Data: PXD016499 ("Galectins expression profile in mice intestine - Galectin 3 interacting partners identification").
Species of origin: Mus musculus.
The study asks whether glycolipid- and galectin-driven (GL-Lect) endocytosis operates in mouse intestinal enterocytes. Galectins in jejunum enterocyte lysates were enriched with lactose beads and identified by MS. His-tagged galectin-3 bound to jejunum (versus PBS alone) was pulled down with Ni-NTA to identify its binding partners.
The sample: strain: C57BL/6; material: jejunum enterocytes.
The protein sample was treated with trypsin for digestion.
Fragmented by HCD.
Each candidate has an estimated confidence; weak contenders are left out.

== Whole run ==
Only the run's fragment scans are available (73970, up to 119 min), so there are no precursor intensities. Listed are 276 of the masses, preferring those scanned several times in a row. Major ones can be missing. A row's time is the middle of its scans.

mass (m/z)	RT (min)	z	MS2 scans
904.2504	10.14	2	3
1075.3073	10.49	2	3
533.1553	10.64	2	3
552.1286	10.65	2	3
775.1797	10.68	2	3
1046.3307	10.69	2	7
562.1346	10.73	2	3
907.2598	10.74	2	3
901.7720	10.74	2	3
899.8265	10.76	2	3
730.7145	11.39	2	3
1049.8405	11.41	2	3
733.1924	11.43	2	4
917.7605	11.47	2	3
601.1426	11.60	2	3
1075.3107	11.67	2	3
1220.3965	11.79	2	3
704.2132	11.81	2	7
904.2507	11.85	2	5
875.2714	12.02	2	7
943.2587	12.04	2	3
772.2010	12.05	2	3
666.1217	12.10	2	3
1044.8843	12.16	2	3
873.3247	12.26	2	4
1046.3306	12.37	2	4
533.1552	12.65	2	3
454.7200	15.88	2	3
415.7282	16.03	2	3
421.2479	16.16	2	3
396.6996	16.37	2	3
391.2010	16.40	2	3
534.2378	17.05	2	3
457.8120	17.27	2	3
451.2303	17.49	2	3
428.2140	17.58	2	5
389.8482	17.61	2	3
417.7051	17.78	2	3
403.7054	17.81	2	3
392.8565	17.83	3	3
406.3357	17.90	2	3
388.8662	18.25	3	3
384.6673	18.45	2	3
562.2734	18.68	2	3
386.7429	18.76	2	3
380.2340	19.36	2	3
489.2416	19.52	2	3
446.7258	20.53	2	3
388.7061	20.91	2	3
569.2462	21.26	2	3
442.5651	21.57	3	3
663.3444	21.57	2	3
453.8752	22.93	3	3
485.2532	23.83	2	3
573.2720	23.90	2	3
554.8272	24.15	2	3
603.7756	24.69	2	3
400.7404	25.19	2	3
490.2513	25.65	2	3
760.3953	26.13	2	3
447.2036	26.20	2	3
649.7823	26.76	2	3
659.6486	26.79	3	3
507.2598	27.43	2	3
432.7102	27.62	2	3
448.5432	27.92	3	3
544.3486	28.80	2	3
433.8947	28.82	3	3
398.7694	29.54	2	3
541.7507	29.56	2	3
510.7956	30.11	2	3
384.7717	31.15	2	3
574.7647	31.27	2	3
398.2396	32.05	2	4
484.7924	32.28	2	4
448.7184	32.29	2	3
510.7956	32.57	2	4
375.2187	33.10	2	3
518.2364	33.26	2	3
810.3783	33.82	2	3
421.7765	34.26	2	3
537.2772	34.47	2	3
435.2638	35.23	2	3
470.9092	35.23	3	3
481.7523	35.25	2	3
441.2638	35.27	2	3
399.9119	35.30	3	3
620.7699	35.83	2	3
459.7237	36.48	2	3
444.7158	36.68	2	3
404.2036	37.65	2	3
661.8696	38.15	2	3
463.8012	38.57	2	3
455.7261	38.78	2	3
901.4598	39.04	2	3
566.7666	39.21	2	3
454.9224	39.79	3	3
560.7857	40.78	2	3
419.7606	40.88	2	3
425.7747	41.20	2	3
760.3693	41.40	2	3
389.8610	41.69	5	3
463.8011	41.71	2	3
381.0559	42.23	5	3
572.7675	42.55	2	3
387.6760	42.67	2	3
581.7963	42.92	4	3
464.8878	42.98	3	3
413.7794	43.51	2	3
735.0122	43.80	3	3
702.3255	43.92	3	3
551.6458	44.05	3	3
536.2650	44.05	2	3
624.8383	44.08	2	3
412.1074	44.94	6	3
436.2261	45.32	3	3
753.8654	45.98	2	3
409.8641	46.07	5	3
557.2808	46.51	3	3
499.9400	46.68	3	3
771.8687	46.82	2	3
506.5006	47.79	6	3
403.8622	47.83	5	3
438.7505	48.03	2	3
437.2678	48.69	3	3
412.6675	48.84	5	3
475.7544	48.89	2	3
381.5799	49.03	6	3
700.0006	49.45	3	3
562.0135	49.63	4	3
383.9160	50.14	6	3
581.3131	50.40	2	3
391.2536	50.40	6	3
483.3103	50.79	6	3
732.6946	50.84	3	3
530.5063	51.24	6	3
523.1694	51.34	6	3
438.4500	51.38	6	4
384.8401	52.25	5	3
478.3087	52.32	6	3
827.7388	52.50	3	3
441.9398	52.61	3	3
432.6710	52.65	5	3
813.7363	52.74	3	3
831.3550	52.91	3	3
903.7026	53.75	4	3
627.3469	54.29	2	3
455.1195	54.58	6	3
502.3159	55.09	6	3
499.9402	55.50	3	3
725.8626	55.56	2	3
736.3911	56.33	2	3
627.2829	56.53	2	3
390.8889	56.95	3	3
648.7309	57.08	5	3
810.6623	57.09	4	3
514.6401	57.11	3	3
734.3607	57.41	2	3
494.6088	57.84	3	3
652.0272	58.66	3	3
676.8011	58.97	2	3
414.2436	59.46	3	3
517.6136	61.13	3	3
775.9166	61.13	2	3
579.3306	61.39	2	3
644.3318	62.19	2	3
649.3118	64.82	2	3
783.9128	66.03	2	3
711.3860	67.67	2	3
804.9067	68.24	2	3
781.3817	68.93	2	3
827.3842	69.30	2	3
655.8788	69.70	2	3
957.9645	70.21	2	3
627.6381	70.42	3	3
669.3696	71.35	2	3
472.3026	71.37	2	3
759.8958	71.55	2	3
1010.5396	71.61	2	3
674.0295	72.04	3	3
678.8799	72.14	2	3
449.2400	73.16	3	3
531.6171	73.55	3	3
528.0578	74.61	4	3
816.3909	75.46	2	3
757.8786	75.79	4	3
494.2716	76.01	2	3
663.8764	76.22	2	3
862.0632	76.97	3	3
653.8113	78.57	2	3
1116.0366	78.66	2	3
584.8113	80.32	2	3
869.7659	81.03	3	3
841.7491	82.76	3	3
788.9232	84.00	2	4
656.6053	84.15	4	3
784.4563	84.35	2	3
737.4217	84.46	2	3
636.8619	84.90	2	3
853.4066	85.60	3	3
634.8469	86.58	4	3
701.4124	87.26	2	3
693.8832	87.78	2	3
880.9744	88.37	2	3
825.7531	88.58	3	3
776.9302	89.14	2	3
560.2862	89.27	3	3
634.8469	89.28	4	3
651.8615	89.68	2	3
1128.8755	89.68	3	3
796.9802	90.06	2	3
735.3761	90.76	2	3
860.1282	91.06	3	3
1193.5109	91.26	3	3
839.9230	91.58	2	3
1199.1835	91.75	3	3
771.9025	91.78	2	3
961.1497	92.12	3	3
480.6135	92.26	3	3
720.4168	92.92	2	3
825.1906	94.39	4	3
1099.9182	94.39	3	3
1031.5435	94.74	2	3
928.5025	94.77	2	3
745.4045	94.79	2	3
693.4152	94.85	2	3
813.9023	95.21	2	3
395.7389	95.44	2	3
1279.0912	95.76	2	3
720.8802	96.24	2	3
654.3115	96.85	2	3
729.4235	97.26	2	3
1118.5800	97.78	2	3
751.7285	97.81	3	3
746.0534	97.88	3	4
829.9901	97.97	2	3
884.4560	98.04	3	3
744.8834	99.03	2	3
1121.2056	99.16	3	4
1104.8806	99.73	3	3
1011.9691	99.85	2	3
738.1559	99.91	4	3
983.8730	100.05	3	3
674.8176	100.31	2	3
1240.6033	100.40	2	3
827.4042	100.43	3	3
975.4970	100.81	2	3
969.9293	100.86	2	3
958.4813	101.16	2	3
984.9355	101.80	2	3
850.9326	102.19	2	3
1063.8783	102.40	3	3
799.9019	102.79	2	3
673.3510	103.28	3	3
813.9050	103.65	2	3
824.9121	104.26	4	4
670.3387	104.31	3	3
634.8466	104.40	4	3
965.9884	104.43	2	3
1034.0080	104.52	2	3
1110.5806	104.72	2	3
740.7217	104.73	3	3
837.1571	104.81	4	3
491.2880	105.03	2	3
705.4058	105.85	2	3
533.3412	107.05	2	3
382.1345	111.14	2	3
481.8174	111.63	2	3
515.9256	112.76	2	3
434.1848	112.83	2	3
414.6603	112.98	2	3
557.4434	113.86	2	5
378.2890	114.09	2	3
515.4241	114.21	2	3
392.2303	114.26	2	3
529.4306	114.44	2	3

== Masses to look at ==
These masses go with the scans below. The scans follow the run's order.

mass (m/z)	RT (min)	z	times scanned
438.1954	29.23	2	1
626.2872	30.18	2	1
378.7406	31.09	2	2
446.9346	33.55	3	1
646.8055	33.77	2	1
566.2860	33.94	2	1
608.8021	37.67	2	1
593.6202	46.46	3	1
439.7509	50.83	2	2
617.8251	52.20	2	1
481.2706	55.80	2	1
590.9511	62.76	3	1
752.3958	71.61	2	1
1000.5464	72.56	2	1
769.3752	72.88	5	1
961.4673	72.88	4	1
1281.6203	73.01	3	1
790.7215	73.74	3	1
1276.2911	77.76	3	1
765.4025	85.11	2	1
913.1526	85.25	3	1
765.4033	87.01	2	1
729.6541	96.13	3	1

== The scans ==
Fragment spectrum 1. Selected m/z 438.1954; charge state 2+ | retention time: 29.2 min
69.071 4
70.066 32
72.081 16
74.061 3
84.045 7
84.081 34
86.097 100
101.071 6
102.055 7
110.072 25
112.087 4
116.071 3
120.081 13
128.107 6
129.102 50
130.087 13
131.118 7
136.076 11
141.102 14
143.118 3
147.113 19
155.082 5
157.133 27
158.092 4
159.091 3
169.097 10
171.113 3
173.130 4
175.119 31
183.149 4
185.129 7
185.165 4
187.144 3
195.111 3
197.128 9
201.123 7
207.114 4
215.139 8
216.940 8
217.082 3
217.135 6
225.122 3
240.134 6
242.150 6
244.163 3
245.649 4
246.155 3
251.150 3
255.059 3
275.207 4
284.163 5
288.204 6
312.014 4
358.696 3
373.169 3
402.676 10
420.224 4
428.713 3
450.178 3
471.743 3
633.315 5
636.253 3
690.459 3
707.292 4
Peptide: APAWC[Carbamidomethyl]DR - 0.98
Matched peaks:
- 70.066: immonium P
- 112.087: immonium R-NH3
- 141.102: a2
- 158.092: y1-NH3
- 159.091: immonium W
- 169.097: b2
- 175.119: y1
- 240.134: b3
- 402.676: y6²⁺
- 450.178: y3
- 636.253: y4
- 707.292: y5

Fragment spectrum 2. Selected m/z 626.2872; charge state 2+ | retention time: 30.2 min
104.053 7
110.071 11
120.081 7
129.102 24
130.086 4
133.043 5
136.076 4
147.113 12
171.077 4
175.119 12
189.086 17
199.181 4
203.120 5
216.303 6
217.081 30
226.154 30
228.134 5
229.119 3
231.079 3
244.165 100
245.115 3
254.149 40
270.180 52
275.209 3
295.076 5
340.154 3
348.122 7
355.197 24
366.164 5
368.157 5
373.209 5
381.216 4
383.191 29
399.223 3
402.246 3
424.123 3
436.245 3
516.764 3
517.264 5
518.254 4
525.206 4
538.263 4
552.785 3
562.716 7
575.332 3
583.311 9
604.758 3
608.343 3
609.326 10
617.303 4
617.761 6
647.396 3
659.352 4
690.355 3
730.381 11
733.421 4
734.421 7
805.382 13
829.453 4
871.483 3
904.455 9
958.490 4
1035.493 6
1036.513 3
Peptide: SEMVDDNWKK - 0.99
Matched peaks:
- 104.053: immonium M
- 129.102: y1-H2O
- 130.086: y1-NH3
- 147.113: y1
- 189.086: a2
- 217.081: b2
- 275.209: y2
- 348.122: b3
- 518.254: y8²⁺
- 575.332: y4
- 690.355: y5
- 805.382: y6
- 904.455: y7
- 1035.493: y8

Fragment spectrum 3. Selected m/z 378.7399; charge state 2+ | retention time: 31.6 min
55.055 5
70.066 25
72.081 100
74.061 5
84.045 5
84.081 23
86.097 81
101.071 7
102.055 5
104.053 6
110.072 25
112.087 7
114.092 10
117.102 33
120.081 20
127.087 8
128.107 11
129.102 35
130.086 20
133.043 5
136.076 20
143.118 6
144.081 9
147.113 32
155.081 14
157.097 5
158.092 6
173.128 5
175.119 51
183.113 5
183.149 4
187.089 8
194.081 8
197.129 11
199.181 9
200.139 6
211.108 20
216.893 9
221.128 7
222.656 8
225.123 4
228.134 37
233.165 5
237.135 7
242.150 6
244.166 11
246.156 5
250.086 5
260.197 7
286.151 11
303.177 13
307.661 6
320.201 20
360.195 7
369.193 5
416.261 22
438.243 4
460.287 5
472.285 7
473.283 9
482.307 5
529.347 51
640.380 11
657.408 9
Peptide: QVIAVAR - 0.25; VQIAVAR - 0.05
Matched peaks for the first candidate:
- 72.081: immonium V
- 84.045: immonium Q-NH3
- 86.097: immonium L/I
- 101.071: a1
- 112.087: immonium R-NH3
- 158.092: y1-NH3
- 175.119: y1
- 200.139: a2
- 211.108: b2-NH3
- 228.134: b2
- 242.150: internal AVA
- 246.156: y2
- 416.261: y4
- 529.347: y5

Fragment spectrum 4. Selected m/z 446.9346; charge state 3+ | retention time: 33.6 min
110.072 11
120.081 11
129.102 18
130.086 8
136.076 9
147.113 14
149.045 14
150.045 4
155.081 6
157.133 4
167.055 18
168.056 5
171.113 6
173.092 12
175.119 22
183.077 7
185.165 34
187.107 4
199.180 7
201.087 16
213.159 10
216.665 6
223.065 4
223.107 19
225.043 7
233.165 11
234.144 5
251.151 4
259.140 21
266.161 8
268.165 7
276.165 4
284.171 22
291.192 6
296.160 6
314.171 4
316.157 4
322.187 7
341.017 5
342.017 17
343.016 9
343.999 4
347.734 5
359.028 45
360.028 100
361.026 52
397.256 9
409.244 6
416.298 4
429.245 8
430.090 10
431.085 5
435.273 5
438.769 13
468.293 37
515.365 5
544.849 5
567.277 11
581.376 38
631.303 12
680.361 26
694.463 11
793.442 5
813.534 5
Peptide: SYFKQGLVIRK - 0.90
Matched peaks:
- 120.081: immonium F
- 129.102: y1-H2O
- 130.086: y1-NH3
- 136.076: immonium Y
- 147.113: y1
- 223.107: a2
- 416.298: y3
- 515.365: y4
- 544.849: y9²⁺
- 813.534: y7

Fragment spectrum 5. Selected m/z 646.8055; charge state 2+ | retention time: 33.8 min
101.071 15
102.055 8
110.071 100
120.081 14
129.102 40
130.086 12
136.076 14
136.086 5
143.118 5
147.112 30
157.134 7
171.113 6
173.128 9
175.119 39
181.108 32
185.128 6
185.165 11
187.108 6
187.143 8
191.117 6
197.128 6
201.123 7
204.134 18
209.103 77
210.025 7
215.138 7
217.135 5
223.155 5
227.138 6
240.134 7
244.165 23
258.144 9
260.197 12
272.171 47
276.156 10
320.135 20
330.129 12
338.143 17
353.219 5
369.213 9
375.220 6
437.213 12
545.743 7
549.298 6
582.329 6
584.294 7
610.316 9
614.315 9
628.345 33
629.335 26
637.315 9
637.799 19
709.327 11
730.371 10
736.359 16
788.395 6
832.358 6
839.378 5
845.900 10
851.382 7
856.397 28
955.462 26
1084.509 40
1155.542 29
Peptide: HAEVFC[Carbamidomethyl]SISSR - 0.99
Matched peaks:
- 102.055: immonium E
- 110.071: immonium H
- 120.081: immonium F
- 173.128: internal SI-CO
- 175.119: y1
- 181.108: a2
- 201.123: internal SI
- 209.103: b2
- 320.135: b3-H2O
- 338.143: b3
- 437.213: b4
- 549.298: y5
- 637.799: prec-H2O²⁺
- 709.327: y6
- 839.378: y7-NH3
- 856.397: y7
- 955.462: y8
- 1084.509: y9
- 1155.542: y10

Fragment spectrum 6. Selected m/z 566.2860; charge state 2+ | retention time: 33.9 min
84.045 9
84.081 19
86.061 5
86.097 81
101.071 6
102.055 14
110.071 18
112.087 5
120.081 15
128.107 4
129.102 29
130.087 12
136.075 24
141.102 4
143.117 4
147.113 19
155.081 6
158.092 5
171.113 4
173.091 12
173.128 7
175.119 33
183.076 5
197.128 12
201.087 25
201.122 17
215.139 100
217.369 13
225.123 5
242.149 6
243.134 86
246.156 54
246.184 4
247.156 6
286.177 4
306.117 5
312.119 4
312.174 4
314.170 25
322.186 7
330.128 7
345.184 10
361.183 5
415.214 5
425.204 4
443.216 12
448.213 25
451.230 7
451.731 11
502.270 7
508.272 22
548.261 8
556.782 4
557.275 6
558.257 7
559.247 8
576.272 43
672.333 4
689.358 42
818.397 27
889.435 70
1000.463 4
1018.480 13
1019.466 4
Peptide: LEAELQSDAR - 0.99
Matched peaks:
- 84.045: immonium E-H2O
- 86.097: immonium L/I
- 101.071: immonium Q
- 102.055: immonium E
- 112.087: immonium R-NH3
- 158.092: y1-NH3
- 173.091: internal EA-CO
- 175.119: y1
- 183.076: internal EA-H2O
- 201.087: internal EA
- 215.139: a2
- 225.123: b2-H2O
- 242.149: internal LQ
- 243.134: b2
- 246.156: y2
- 286.177: a3
- 312.119: internal EAE-H2O
- 314.170: b3
- 330.128: internal EAE
- 345.184: y6²⁺
- 361.183: y3
- 425.204: b4-H2O
- 443.216: b4
- 448.213: y4
- 557.275: prec-H2O²⁺
- 558.257: y5-H2O
- 559.247: y5-NH3
- 576.272: y5
- 672.333: y6-NH3
- 689.358: y6
- 818.397: y7
- 889.435: y8
- 1000.463: y9-H2O
- 1018.480: y9

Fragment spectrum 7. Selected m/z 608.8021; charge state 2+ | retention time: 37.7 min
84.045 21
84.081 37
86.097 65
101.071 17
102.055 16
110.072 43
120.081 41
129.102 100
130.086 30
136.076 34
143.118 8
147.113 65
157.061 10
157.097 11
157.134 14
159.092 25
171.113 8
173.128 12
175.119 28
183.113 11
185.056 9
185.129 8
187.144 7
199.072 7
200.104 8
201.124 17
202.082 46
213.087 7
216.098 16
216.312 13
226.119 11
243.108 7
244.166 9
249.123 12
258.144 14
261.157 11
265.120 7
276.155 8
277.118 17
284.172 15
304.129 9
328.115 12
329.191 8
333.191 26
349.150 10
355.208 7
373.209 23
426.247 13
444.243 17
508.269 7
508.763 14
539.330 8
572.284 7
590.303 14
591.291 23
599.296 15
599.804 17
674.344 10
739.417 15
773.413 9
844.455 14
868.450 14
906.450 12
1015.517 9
Peptide: SNFEEALAAHK - 0.99
Matched peaks:
- 84.045: immonium E-H2O
- 84.081: immonium K-NH3
- 86.097: immonium L/I
- 102.055: immonium E
- 110.072: immonium H
- 120.081: immonium F
- 129.102: y1-H2O
- 130.086: y1-NH3
- 147.113: y1
- 185.056: b2-NH3
- 202.082: b2
- 284.172: y2
- 349.150: b3
- 355.208: y3
- 426.247: y4
- 508.269: y9²⁺
- 539.330: y5
- 599.804: prec-H2O²⁺
- 739.417: y7
- 868.450: y8
- 1015.517: y9

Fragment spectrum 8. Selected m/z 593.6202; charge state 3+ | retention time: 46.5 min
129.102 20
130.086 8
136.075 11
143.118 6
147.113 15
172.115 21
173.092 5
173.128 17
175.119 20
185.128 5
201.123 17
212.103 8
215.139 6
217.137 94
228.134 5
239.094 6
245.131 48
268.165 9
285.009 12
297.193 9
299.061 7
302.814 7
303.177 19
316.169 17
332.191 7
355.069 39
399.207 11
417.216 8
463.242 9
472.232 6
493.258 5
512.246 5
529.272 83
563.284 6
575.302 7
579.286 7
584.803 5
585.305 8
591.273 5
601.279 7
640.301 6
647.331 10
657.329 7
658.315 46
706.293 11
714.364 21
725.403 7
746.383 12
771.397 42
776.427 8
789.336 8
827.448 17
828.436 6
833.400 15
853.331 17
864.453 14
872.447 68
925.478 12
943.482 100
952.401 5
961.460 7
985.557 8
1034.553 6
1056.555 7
Peptide: KLEDDILVM[Oxidation]DDQNSK - 0.90
Matched peaks:
- 129.102: y1-H2O
- 130.086: y1-NH3
- 147.113: y1
- 591.273: y5
- 601.279: b5
- 706.293: y6
- 714.364: b6
- 789.336: y7-CH4SO
- 827.448: b7
- 853.331: y7
- 952.401: y8
Likely also present: MLATLEPEQR (2+, m/z 594.31): y1 175.119, b2 245.131, y2 303.177, b3 316.169, b4 417.216, y4 529.272, y5 658.315, y6 771.397, y7 872.447, y8 943.482

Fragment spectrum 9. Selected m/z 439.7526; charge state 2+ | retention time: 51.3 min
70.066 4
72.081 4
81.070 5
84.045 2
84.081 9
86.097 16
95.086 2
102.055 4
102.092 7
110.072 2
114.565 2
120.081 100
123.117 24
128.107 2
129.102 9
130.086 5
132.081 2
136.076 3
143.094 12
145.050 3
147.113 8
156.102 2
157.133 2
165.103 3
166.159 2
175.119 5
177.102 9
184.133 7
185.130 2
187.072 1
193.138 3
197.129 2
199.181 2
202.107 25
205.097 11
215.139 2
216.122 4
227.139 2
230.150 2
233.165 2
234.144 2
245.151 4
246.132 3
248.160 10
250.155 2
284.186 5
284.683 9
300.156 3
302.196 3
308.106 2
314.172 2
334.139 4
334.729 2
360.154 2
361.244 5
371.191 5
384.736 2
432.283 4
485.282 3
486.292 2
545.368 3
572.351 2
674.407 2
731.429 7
Peptide: FGELALTK - 0.99
Matched peaks:
- 84.045: immonium E-H2O
- 84.081: immonium K-NH3
- 86.097: immonium L/I
- 102.055: immonium E
- 120.081: immonium F
- 129.102: y1-H2O
- 130.086: y1-NH3
- 147.113: y1
- 157.133: internal LA-CO
- 177.102: a2
- 185.130: internal LA
- 187.072: internal GE
- 197.129: internal LT-H2O
- 205.097: b2
- 215.139: internal LT
- 230.150: y2-H2O
- 248.160: y2
- 300.156: internal GEL
- 314.172: internal ELA
- 334.139: b3
- 361.244: y3
- 371.191: internal GELA
- 432.283: y4
- 545.368: y5
- 674.407: y6
- 731.429: y7

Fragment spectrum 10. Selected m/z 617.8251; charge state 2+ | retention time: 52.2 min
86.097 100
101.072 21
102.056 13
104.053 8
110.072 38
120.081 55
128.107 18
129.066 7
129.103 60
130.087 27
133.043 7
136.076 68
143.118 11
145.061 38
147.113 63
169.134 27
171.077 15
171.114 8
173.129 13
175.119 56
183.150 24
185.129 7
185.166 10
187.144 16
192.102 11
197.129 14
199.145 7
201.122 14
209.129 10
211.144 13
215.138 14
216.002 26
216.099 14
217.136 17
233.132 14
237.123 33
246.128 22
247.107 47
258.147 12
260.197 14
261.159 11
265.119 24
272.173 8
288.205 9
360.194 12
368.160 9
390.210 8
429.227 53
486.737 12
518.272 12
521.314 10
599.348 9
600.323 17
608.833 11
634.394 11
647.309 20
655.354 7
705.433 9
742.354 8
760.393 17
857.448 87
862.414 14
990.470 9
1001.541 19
Peptide: YTLPLETQNR - 0.98
Matched peaks:
- 86.097: immonium L/I
- 101.072: immonium Q
- 102.056: immonium E
- 136.076: immonium Y
- 175.119: y1
- 237.123: a2
- 247.107: b2-H2O
- 265.119: b2
- 360.194: b3-H2O
- 429.227: y7²⁺
- 518.272: y4
- 647.309: y5
- 760.393: y6
- 857.448: y7

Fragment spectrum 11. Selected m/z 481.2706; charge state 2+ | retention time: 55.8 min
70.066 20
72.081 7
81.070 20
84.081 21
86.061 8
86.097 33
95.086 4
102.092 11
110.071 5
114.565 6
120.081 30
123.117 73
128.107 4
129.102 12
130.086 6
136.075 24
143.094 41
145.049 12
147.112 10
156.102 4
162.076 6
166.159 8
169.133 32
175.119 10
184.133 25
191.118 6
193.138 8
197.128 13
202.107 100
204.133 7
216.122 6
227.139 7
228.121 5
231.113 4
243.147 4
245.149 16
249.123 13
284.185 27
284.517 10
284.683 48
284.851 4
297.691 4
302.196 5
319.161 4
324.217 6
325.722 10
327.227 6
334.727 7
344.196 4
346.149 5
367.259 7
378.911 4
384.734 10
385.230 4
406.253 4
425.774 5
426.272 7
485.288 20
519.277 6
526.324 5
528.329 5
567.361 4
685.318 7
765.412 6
Peptide: PVFVSLDGK - 0.80
Matched peaks:
- 70.066: immonium P
- 72.081: immonium V
- 84.081: immonium K-NH3
- 86.097: immonium L/I
- 120.081: immonium F
- 129.102: y1-H2O
- 130.086: y1-NH3
- 147.112: y1
- 169.133: a2
- 197.128: b2
- 204.133: y2
- 319.161: y3
- 344.196: b3
- 519.277: y5
- 765.412: y7

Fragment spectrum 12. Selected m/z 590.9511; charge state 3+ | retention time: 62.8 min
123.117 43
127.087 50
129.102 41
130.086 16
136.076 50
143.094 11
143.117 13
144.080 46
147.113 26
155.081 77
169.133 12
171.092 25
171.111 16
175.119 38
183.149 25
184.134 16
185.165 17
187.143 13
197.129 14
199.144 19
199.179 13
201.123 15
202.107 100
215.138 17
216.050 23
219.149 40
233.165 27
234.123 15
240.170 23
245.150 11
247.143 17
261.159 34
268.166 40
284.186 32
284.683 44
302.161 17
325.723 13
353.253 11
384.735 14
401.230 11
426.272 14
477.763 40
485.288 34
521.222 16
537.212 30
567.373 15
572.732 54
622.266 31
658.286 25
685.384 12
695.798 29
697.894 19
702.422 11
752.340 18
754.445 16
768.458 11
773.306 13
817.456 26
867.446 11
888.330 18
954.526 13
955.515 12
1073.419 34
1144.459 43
Peptide: GPILFVAGQDDHC[Carbamidomethyl]WR - 0.99
Matched peaks:
- 127.087: a2
- 155.081: b2
- 175.119: y1
- 240.170: a3
- 268.166: b3
- 521.222: y3
- 537.212: y8²⁺
- 572.732: y9²⁺
- 622.266: y10²⁺
- 658.286: y4
- 695.798: y11²⁺
- 752.340: y12²⁺
- 773.306: y5
- 888.330: y6
- 1073.419: y8
- 1144.459: y9

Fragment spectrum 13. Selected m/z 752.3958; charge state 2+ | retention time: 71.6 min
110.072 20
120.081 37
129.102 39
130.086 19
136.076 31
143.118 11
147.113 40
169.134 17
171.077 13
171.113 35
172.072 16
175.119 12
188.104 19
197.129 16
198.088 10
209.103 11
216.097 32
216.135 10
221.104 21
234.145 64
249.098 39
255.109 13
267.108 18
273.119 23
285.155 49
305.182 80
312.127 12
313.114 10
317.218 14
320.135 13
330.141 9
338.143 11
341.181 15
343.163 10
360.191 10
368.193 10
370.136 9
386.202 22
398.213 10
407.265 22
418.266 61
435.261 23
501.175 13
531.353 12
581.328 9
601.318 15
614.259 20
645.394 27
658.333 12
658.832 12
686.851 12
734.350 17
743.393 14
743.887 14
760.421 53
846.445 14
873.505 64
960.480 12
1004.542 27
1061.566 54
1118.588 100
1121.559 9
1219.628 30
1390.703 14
Peptide: IGNTGGMLDNILASK - 0.99
Matched peaks:
- 129.102: y1-H2O
- 130.086: y1-NH3
- 143.118: a2
- 147.113: y1
- 171.113: b2
- 172.072: internal GN
- 188.104: internal NT-CO
- 198.088: internal NT-H2O
- 216.097: internal NT
- 216.135: y2-H2O
- 234.145: y2
- 255.109: internal GNT-H2O
- 273.119: internal GNT
- 285.155: b3
- 305.182: y3
- 330.141: internal GNTG
- 343.163: internal LDN
- 368.193: b4-H2O
- 386.202: b4
- 418.266: y4
- 531.353: y5
- 601.318: y12-H2O²⁺
- 614.259: b7-NH3
- 645.394: y6
- 658.333: y13-H2O²⁺
- 658.832: y13-NH3²⁺
- 686.851: y14-H2O²⁺
- 743.393: prec-H2O²⁺
- 743.887: prec-NH3²⁺
- 760.421: y7
- 873.505: y8
- 1004.542: y9
- 1061.566: y10
- 1118.588: y11
- 1219.628: y12
- 1390.703: y14

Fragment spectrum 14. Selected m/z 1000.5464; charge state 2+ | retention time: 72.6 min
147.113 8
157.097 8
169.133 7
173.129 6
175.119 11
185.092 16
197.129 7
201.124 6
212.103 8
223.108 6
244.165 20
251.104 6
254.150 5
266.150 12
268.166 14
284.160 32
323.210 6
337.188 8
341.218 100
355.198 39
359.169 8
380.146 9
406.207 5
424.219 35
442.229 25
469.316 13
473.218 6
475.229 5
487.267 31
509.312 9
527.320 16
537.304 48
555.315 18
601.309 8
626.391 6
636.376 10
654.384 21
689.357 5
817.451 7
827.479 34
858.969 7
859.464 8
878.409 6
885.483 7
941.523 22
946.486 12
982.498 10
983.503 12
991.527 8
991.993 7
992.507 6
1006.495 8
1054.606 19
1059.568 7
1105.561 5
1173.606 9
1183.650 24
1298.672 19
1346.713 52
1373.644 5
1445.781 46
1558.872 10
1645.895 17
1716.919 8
Peptide: SPVASIVYELNPNFKPPK - 0.99
Matched peaks:
- 147.113: y1
- 157.097: a2
- 169.133: internal PV-CO
- 173.129: internal SI-CO
- 185.092: b2
- 197.129: internal PV
- 201.124: internal SI
- 212.103: internal NP
- 244.165: y2
- 266.150: b3-H2O
- 268.166: internal PVA
- 284.160: b3
- 323.210: y3-H2O
- 337.188: b4-H2O
- 341.218: y3
- 355.198: b4
- 359.169: internal PNF
- 424.219: b5-H2O
- 442.229: b5
- 469.316: y4
- 473.218: internal NPNF
- 487.267: internal PNFK
- 527.320: a6
- 537.304: b6-H2O
- 555.315: b6
- 626.391: a7
- 636.376: b7-H2O
- 654.384: b7
- 817.451: b8
- 827.479: y7
- 858.969: y15²⁺
- 859.464: y15²⁺+i
- 941.523: y8
- 946.486: b9
- 1054.606: y9
- 1059.568: b10
- 1173.606: b11
- 1183.650: y10
- 1346.713: y11
- 1445.781: y12
- 1558.872: y13
- 1645.895: y14
- 1716.919: y15

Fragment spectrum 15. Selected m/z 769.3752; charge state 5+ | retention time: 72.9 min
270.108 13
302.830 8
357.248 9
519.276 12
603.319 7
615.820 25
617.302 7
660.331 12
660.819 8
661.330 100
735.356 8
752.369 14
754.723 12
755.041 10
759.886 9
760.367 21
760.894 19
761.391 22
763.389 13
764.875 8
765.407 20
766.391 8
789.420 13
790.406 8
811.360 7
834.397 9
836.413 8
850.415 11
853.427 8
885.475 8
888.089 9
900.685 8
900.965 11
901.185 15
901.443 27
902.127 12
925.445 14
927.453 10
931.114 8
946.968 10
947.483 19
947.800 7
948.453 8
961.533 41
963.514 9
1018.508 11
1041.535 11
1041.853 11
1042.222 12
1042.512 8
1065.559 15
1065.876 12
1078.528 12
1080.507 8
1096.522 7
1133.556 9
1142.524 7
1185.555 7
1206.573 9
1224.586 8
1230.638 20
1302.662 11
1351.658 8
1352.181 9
Peptide: NESGDM[Oxidation]AAVIHPNLQDQDWKPLHPGDPVFVSLDGK - 0.60
Matched peaks:
- 270.108: internal PGD
- 519.276: y5
- 615.820: y12²⁺
- 617.302: internal PLHPGD
- 765.407: y7
- 789.420: y15²⁺
- 901.443: y24³⁺
- 961.533: y9
- 1041.535: y28³⁺
- 1230.638: y12
- 1351.658: y24²⁺

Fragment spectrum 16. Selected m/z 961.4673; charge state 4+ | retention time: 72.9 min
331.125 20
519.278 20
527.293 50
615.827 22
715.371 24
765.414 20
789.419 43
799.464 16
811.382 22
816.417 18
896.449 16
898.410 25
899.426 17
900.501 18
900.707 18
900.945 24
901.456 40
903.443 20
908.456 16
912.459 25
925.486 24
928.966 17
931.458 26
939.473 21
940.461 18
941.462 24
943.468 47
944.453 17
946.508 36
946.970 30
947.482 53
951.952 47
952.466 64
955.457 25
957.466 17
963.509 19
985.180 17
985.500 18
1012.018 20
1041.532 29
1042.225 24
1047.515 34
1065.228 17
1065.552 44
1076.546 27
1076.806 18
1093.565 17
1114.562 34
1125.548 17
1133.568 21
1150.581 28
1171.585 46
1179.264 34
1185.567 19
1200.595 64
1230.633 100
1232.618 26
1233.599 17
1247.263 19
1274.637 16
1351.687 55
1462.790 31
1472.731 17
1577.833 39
Peptide: NESGDM[Oxidation]AAVIHPNLQDQDWKPLHPGDPVFVSLDGK - 0.90
Matched peaks:
- 331.125: b3
- 519.278: y5
- 615.827: y12²⁺
- 765.414: y7
- 789.419: y15²⁺
- 901.456: y24³⁺
- 946.508: y17²⁺
- 1041.532: y28³⁺
- 1065.228: y29³⁺
- 1076.546: y10
- 1125.548: y20²⁺
- 1133.568: y11
- 1171.585: y32³⁺
- 1200.595: y33³⁺
- 1230.633: y12
- 1351.687: y24²⁺
- 1462.790: y14-H2O
- 1577.833: y15

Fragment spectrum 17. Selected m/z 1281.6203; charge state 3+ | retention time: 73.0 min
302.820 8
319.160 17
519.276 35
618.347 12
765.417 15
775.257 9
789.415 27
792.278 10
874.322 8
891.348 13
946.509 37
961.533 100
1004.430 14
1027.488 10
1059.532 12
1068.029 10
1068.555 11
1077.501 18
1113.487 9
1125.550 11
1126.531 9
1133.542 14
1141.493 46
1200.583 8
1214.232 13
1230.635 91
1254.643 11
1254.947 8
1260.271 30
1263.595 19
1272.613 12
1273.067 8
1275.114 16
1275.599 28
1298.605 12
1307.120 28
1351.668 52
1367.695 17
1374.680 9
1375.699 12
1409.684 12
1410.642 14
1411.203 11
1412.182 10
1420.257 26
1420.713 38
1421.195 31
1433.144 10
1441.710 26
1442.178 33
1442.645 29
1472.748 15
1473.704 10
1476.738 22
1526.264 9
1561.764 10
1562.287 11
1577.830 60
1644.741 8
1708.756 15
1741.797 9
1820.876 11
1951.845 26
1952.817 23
Same neutral mass as scan 16, in a different charge state and at about the same time. Recurring here: scan 16's y7, y12, y15, y15²⁺, y17²⁺, y20²⁺, y24²⁺ and y33³⁺.
Peptide: NESGDM[Oxidation]AAVIHPNLQDQDWKPLHPGDPVFVSLDGK - 0.90
Matched peaks:
- 319.160: y3
- 519.276: y5
- 618.347: y6
- 765.417: y7
- 775.257: b8-NH3
- 789.415: y15²⁺
- 792.278: b8
- 874.322: b9-NH3
- 891.348: b9
- 946.509: y17²⁺
- 961.533: y9
- 1004.430: b10
- 1059.532: y10-NH3
- 1068.029: y19²⁺
- 1125.550: y20²⁺
- 1141.493: b11
- 1200.583: y33³⁺
- 1230.635: y12
- 1275.599: prec-H2O³⁺
- 1298.605: b23-NH3²⁺
- 1307.120: b23²⁺
- 1351.668: y24²⁺
- 1367.695: y13
- 1411.203: y25-H2O²⁺
- 1433.144: b26-NH3²⁺
- 1476.738: y26²⁺
- 1526.264: y27²⁺
- 1577.830: y15
- 1708.756: b16
- 1951.845: b18

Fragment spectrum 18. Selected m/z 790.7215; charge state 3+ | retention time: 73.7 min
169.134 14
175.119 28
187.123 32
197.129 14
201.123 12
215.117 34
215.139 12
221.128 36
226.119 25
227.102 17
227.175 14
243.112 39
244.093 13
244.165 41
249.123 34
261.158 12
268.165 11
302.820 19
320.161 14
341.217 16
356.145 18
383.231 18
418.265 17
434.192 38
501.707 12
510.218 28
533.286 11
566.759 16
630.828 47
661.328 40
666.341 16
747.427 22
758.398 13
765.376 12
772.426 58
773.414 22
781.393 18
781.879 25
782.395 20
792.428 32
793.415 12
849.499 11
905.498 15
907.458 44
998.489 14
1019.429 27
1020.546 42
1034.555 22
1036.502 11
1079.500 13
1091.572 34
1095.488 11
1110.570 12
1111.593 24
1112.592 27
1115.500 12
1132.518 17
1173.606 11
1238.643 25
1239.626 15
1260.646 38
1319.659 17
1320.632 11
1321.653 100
Peptide: QGHNPEGGNAGLFALC[Carbamidomethyl]TLDGTLK - 0.90
Matched peaks:
- 201.123: y4-NH3²⁺
- 244.093: internal EGG
- 418.265: y4
- 501.707: b11-NH3²⁺
- 510.218: b11²⁺
- 533.286: y5
- 566.759: b12²⁺
- 747.427: y7
- 907.458: y8
- 1019.429: b11
- 1020.546: y9
- 1091.572: y10
- 1115.500: b12-NH3
- 1132.518: b12
- 1238.643: y11

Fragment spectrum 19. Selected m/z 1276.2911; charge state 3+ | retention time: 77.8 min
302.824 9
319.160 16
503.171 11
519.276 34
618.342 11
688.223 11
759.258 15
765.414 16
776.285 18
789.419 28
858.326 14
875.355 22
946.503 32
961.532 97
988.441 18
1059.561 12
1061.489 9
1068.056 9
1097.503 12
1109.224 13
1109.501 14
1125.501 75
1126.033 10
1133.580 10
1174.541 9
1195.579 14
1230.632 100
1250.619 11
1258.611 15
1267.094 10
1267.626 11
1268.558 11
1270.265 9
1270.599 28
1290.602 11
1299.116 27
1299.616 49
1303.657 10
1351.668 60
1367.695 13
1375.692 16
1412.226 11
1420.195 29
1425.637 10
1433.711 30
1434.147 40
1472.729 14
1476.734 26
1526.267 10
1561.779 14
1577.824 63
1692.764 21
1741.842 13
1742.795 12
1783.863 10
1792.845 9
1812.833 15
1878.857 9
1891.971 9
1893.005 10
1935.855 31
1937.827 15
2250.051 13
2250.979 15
Compared with scan 17, this peptide measures about 15.99 Da lighter. Shared peaks include scan 17's y12, y13, y15, y15²⁺, y17²⁺, y24²⁺, y26²⁺ and y27²⁺. Moved by the same mass: that scan's b8 to 776.285, b9 to 875.355, b10 to 988.441, b11 to 1125.501, b16 to 1692.764.
Peptide: NESGDMAAVIHPNLQDQDWKPLHPGDPVFVSLDGK - 0.99
Matched peaks:
- 319.160: y3
- 503.171: b5
- 519.276: y5
- 618.342: y6
- 688.223: b7-NH3
- 759.258: b8-NH3
- 765.414: y7
- 776.285: b8
- 789.419: y15²⁺
- 858.326: b9-NH3
- 875.355: b9
- 946.503: y17²⁺
- 961.532: y9
- 988.441: b10
- 1068.056: y19²⁺
- 1097.503: a11
- 1125.501: b11
- 1133.580: y11
- 1230.632: y12
- 1270.265: prec-H2O³⁺
- 1270.599: prec-NH3³⁺
- 1290.602: b23-NH3²⁺
- 1299.116: b23²⁺
- 1299.616: b23²⁺+i
- 1351.668: y24²⁺
- 1367.695: y13
- 1420.195: y25²⁺
- 1476.734: y26²⁺
- 1526.267: y27²⁺
- 1561.779: y28²⁺
- 1577.824: y15
- 1692.764: b16
- 1783.863: y33-NH3²⁺
- 1891.971: y17
- 1935.855: b18
- 2250.051: b20

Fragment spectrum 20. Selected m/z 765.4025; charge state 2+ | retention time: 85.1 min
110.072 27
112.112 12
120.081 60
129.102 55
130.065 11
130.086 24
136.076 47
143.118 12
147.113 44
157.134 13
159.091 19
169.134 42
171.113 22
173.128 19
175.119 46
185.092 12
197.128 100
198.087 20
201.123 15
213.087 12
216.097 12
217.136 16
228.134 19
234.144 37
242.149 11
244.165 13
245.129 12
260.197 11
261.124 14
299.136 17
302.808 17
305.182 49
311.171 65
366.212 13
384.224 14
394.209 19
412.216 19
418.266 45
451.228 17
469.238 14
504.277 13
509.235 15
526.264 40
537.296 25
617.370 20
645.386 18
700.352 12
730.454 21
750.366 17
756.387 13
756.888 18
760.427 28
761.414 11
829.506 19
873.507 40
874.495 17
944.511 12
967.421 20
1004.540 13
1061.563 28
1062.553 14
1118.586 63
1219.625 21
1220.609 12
Relative to scan 13, the neutral mass is about 26.01 Da heavier. Recurring here: scan 13's y4, y6, y7, y8, y9, y10, y11 and y12. Shifted by that mass: scan 13's b2 to 197.128, b3 to 311.171, b4 to 412.216.
Peptide: [Delta:H(2)C(2)]-IGNTGGMLDNILASK - 0.90
Matched peaks:
- 112.112: a1
- 129.102: y1-H2O
- 130.086: y1-NH3
- 147.113: y1
- 169.134: a2
- 197.128: b2
- 198.087: internal NT-H2O
- 216.097: internal NT
- 217.136: internal ML-CO
- 228.134: internal NI
- 234.144: y2
- 245.129: internal ML
- 305.182: y3
- 311.171: b3
- 384.224: a4
- 394.209: b4-H2O
- 412.216: b4
- 418.266: y4
- 451.228: b5-H2O
- 469.238: b5
- 509.235: b6-NH3
- 526.264: b6
- 645.386: y6
- 756.387: prec-H2O²⁺
- 756.888: prec-NH3²⁺
- 760.427: y7
- 873.507: y8
- 1004.540: y9
- 1061.563: y10
- 1118.586: y11
- 1219.625: y12

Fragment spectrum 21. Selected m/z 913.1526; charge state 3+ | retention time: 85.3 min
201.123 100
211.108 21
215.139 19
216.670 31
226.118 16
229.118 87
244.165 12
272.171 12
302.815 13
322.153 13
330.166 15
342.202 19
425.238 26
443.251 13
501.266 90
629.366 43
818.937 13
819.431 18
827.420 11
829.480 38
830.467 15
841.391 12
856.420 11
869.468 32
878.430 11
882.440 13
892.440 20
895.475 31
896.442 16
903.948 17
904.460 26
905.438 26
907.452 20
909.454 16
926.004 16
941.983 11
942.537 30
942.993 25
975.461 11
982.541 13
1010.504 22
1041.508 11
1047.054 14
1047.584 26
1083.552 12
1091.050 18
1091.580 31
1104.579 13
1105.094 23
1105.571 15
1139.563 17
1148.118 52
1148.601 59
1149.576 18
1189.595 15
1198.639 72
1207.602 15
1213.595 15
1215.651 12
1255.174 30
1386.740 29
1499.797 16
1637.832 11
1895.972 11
Peptide: EVITSDELLTHLGNC[Carbamidomethyl]LLSIKPQEK - 0.99
Matched peaks:
- 201.123: a2
- 211.108: b2-H2O
- 215.139: internal IT
- 226.118: internal PQ
- 229.118: b2
- 342.202: b3
- 425.238: b4-H2O
- 443.251: b4
- 501.266: y4
- 629.366: y5
- 818.937: y14²⁺
- 829.480: y7
- 869.468: y15²⁺
- 926.004: y16²⁺
- 982.541: y17²⁺
- 1047.054: y18²⁺
- 1083.552: b10-H2O
- 1104.579: y19²⁺
- 1148.118: y20²⁺
- 1198.639: y21²⁺
- 1255.174: y22²⁺
- 1386.740: y12
- 1499.797: y13

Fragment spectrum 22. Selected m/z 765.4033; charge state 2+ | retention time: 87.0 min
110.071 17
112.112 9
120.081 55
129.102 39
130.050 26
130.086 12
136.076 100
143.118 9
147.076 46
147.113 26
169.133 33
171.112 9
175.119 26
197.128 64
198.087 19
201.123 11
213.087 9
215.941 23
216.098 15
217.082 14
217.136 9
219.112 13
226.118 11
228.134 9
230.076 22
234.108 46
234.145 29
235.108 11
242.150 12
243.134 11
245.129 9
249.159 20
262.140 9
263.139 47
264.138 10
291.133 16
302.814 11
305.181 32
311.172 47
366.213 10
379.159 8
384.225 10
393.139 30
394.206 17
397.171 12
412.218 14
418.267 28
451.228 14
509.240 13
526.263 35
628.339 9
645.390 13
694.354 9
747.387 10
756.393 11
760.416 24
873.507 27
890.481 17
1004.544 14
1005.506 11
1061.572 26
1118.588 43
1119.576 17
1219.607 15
The same precursor as scan 20, but 2 min later. Shared peaks include scan 20's y3, y4, y6, y7, y8, y9, y10 and y11.
Peptide: [Delta:H(2)C(2)]-IGNTGGMLDNILASK - 0.90
Matched peaks:
- 112.112: a1
- 129.102: y1-H2O
- 130.086: y1-NH3
- 147.113: y1
- 169.133: a2
- 197.128: b2
- 198.087: internal TGG-H2O
- 216.098: internal TGG
- 234.145: y2
- 305.181: y3
- 311.172: b3
- 384.225: a4
- 394.206: b4-H2O
- 412.218: b4
- 418.267: y4
- 451.228: b5-H2O
- 509.240: b6-NH3
- 526.263: b6
- 645.390: y6
- 756.393: prec-H2O²⁺
- 760.416: y7
- 873.507: y8
- 1004.544: y9
- 1061.572: y10
- 1118.588: y11

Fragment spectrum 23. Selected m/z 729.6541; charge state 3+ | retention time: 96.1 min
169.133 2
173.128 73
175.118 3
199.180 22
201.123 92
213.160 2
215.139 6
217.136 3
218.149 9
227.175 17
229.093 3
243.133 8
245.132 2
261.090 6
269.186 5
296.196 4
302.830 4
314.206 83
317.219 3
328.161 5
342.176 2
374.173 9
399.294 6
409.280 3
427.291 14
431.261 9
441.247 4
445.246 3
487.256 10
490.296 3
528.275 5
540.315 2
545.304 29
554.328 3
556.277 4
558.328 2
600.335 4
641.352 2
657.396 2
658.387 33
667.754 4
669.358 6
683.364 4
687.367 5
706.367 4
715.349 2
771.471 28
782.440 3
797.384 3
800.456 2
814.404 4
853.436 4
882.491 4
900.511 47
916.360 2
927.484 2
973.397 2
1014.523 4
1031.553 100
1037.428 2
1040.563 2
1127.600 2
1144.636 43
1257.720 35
Peptide: IEIESFFEGEDFSETLTR plus a calcium ion in place of two protons (+37.947 Da), site not determined - 0.40
Matched peaks:
- 175.118: y1
- 215.139: a2
- 243.133: b2
- 490.296: y4
- 706.367: y6
- 853.436: y7
- 916.360: y15²⁺
- 1037.428: y17²⁺

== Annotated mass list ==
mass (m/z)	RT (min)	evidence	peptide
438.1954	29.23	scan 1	APAWC[Carbamidomethyl]DR
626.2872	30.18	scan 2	SEMVDDNWKK
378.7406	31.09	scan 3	QVIAVAR (only a guess)
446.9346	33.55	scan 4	SYFKQGLVIRK
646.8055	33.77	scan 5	HAEVFC[Carbamidomethyl]SISSR
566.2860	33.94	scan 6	LEAELQSDAR
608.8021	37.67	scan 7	SNFEEALAAHK
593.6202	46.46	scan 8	KLEDDILVM[Oxidation]DDQNSK
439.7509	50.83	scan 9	FGELALTK
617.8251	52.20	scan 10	YTLPLETQNR
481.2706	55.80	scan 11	PVFVSLDGK (uncertain)
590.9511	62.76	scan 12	GPILFVAGQDDHC[Carbamidomethyl]WR
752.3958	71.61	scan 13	IGNTGGMLDNILASK
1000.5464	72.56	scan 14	SPVASIVYELNPNFKPPK
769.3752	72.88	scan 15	NESGDM[Oxidation]AAVIHPNLQDQDWKPLHPGDPVFVSLDGK (uncertain)
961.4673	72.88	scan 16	NESGDM[Oxidation]AAVIHPNLQDQDWKPLHPGDPVFVSLDGK
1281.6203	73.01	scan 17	NESGDM[Oxidation]AAVIHPNLQDQDWKPLHPGDPVFVSLDGK
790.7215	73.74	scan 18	QGHNPEGGNAGLFALC[Carbamidomethyl]TLDGTLK
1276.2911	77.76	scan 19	NESGDMAAVIHPNLQDQDWKPLHPGDPVFVSLDGK
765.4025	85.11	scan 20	[Delta:H(2)C(2)]-IGNTGGMLDNILASK
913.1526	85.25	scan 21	EVITSDELLTHLGNC[Carbamidomethyl]LLSIKPQEK
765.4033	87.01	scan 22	[Delta:H(2)C(2)]-IGNTGGMLDNILASK
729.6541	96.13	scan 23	IEIESFFEGEDFSETLTR, carrying a calcium ion in place of two protons (+37.947 Da) at an undetermined site (only a guess)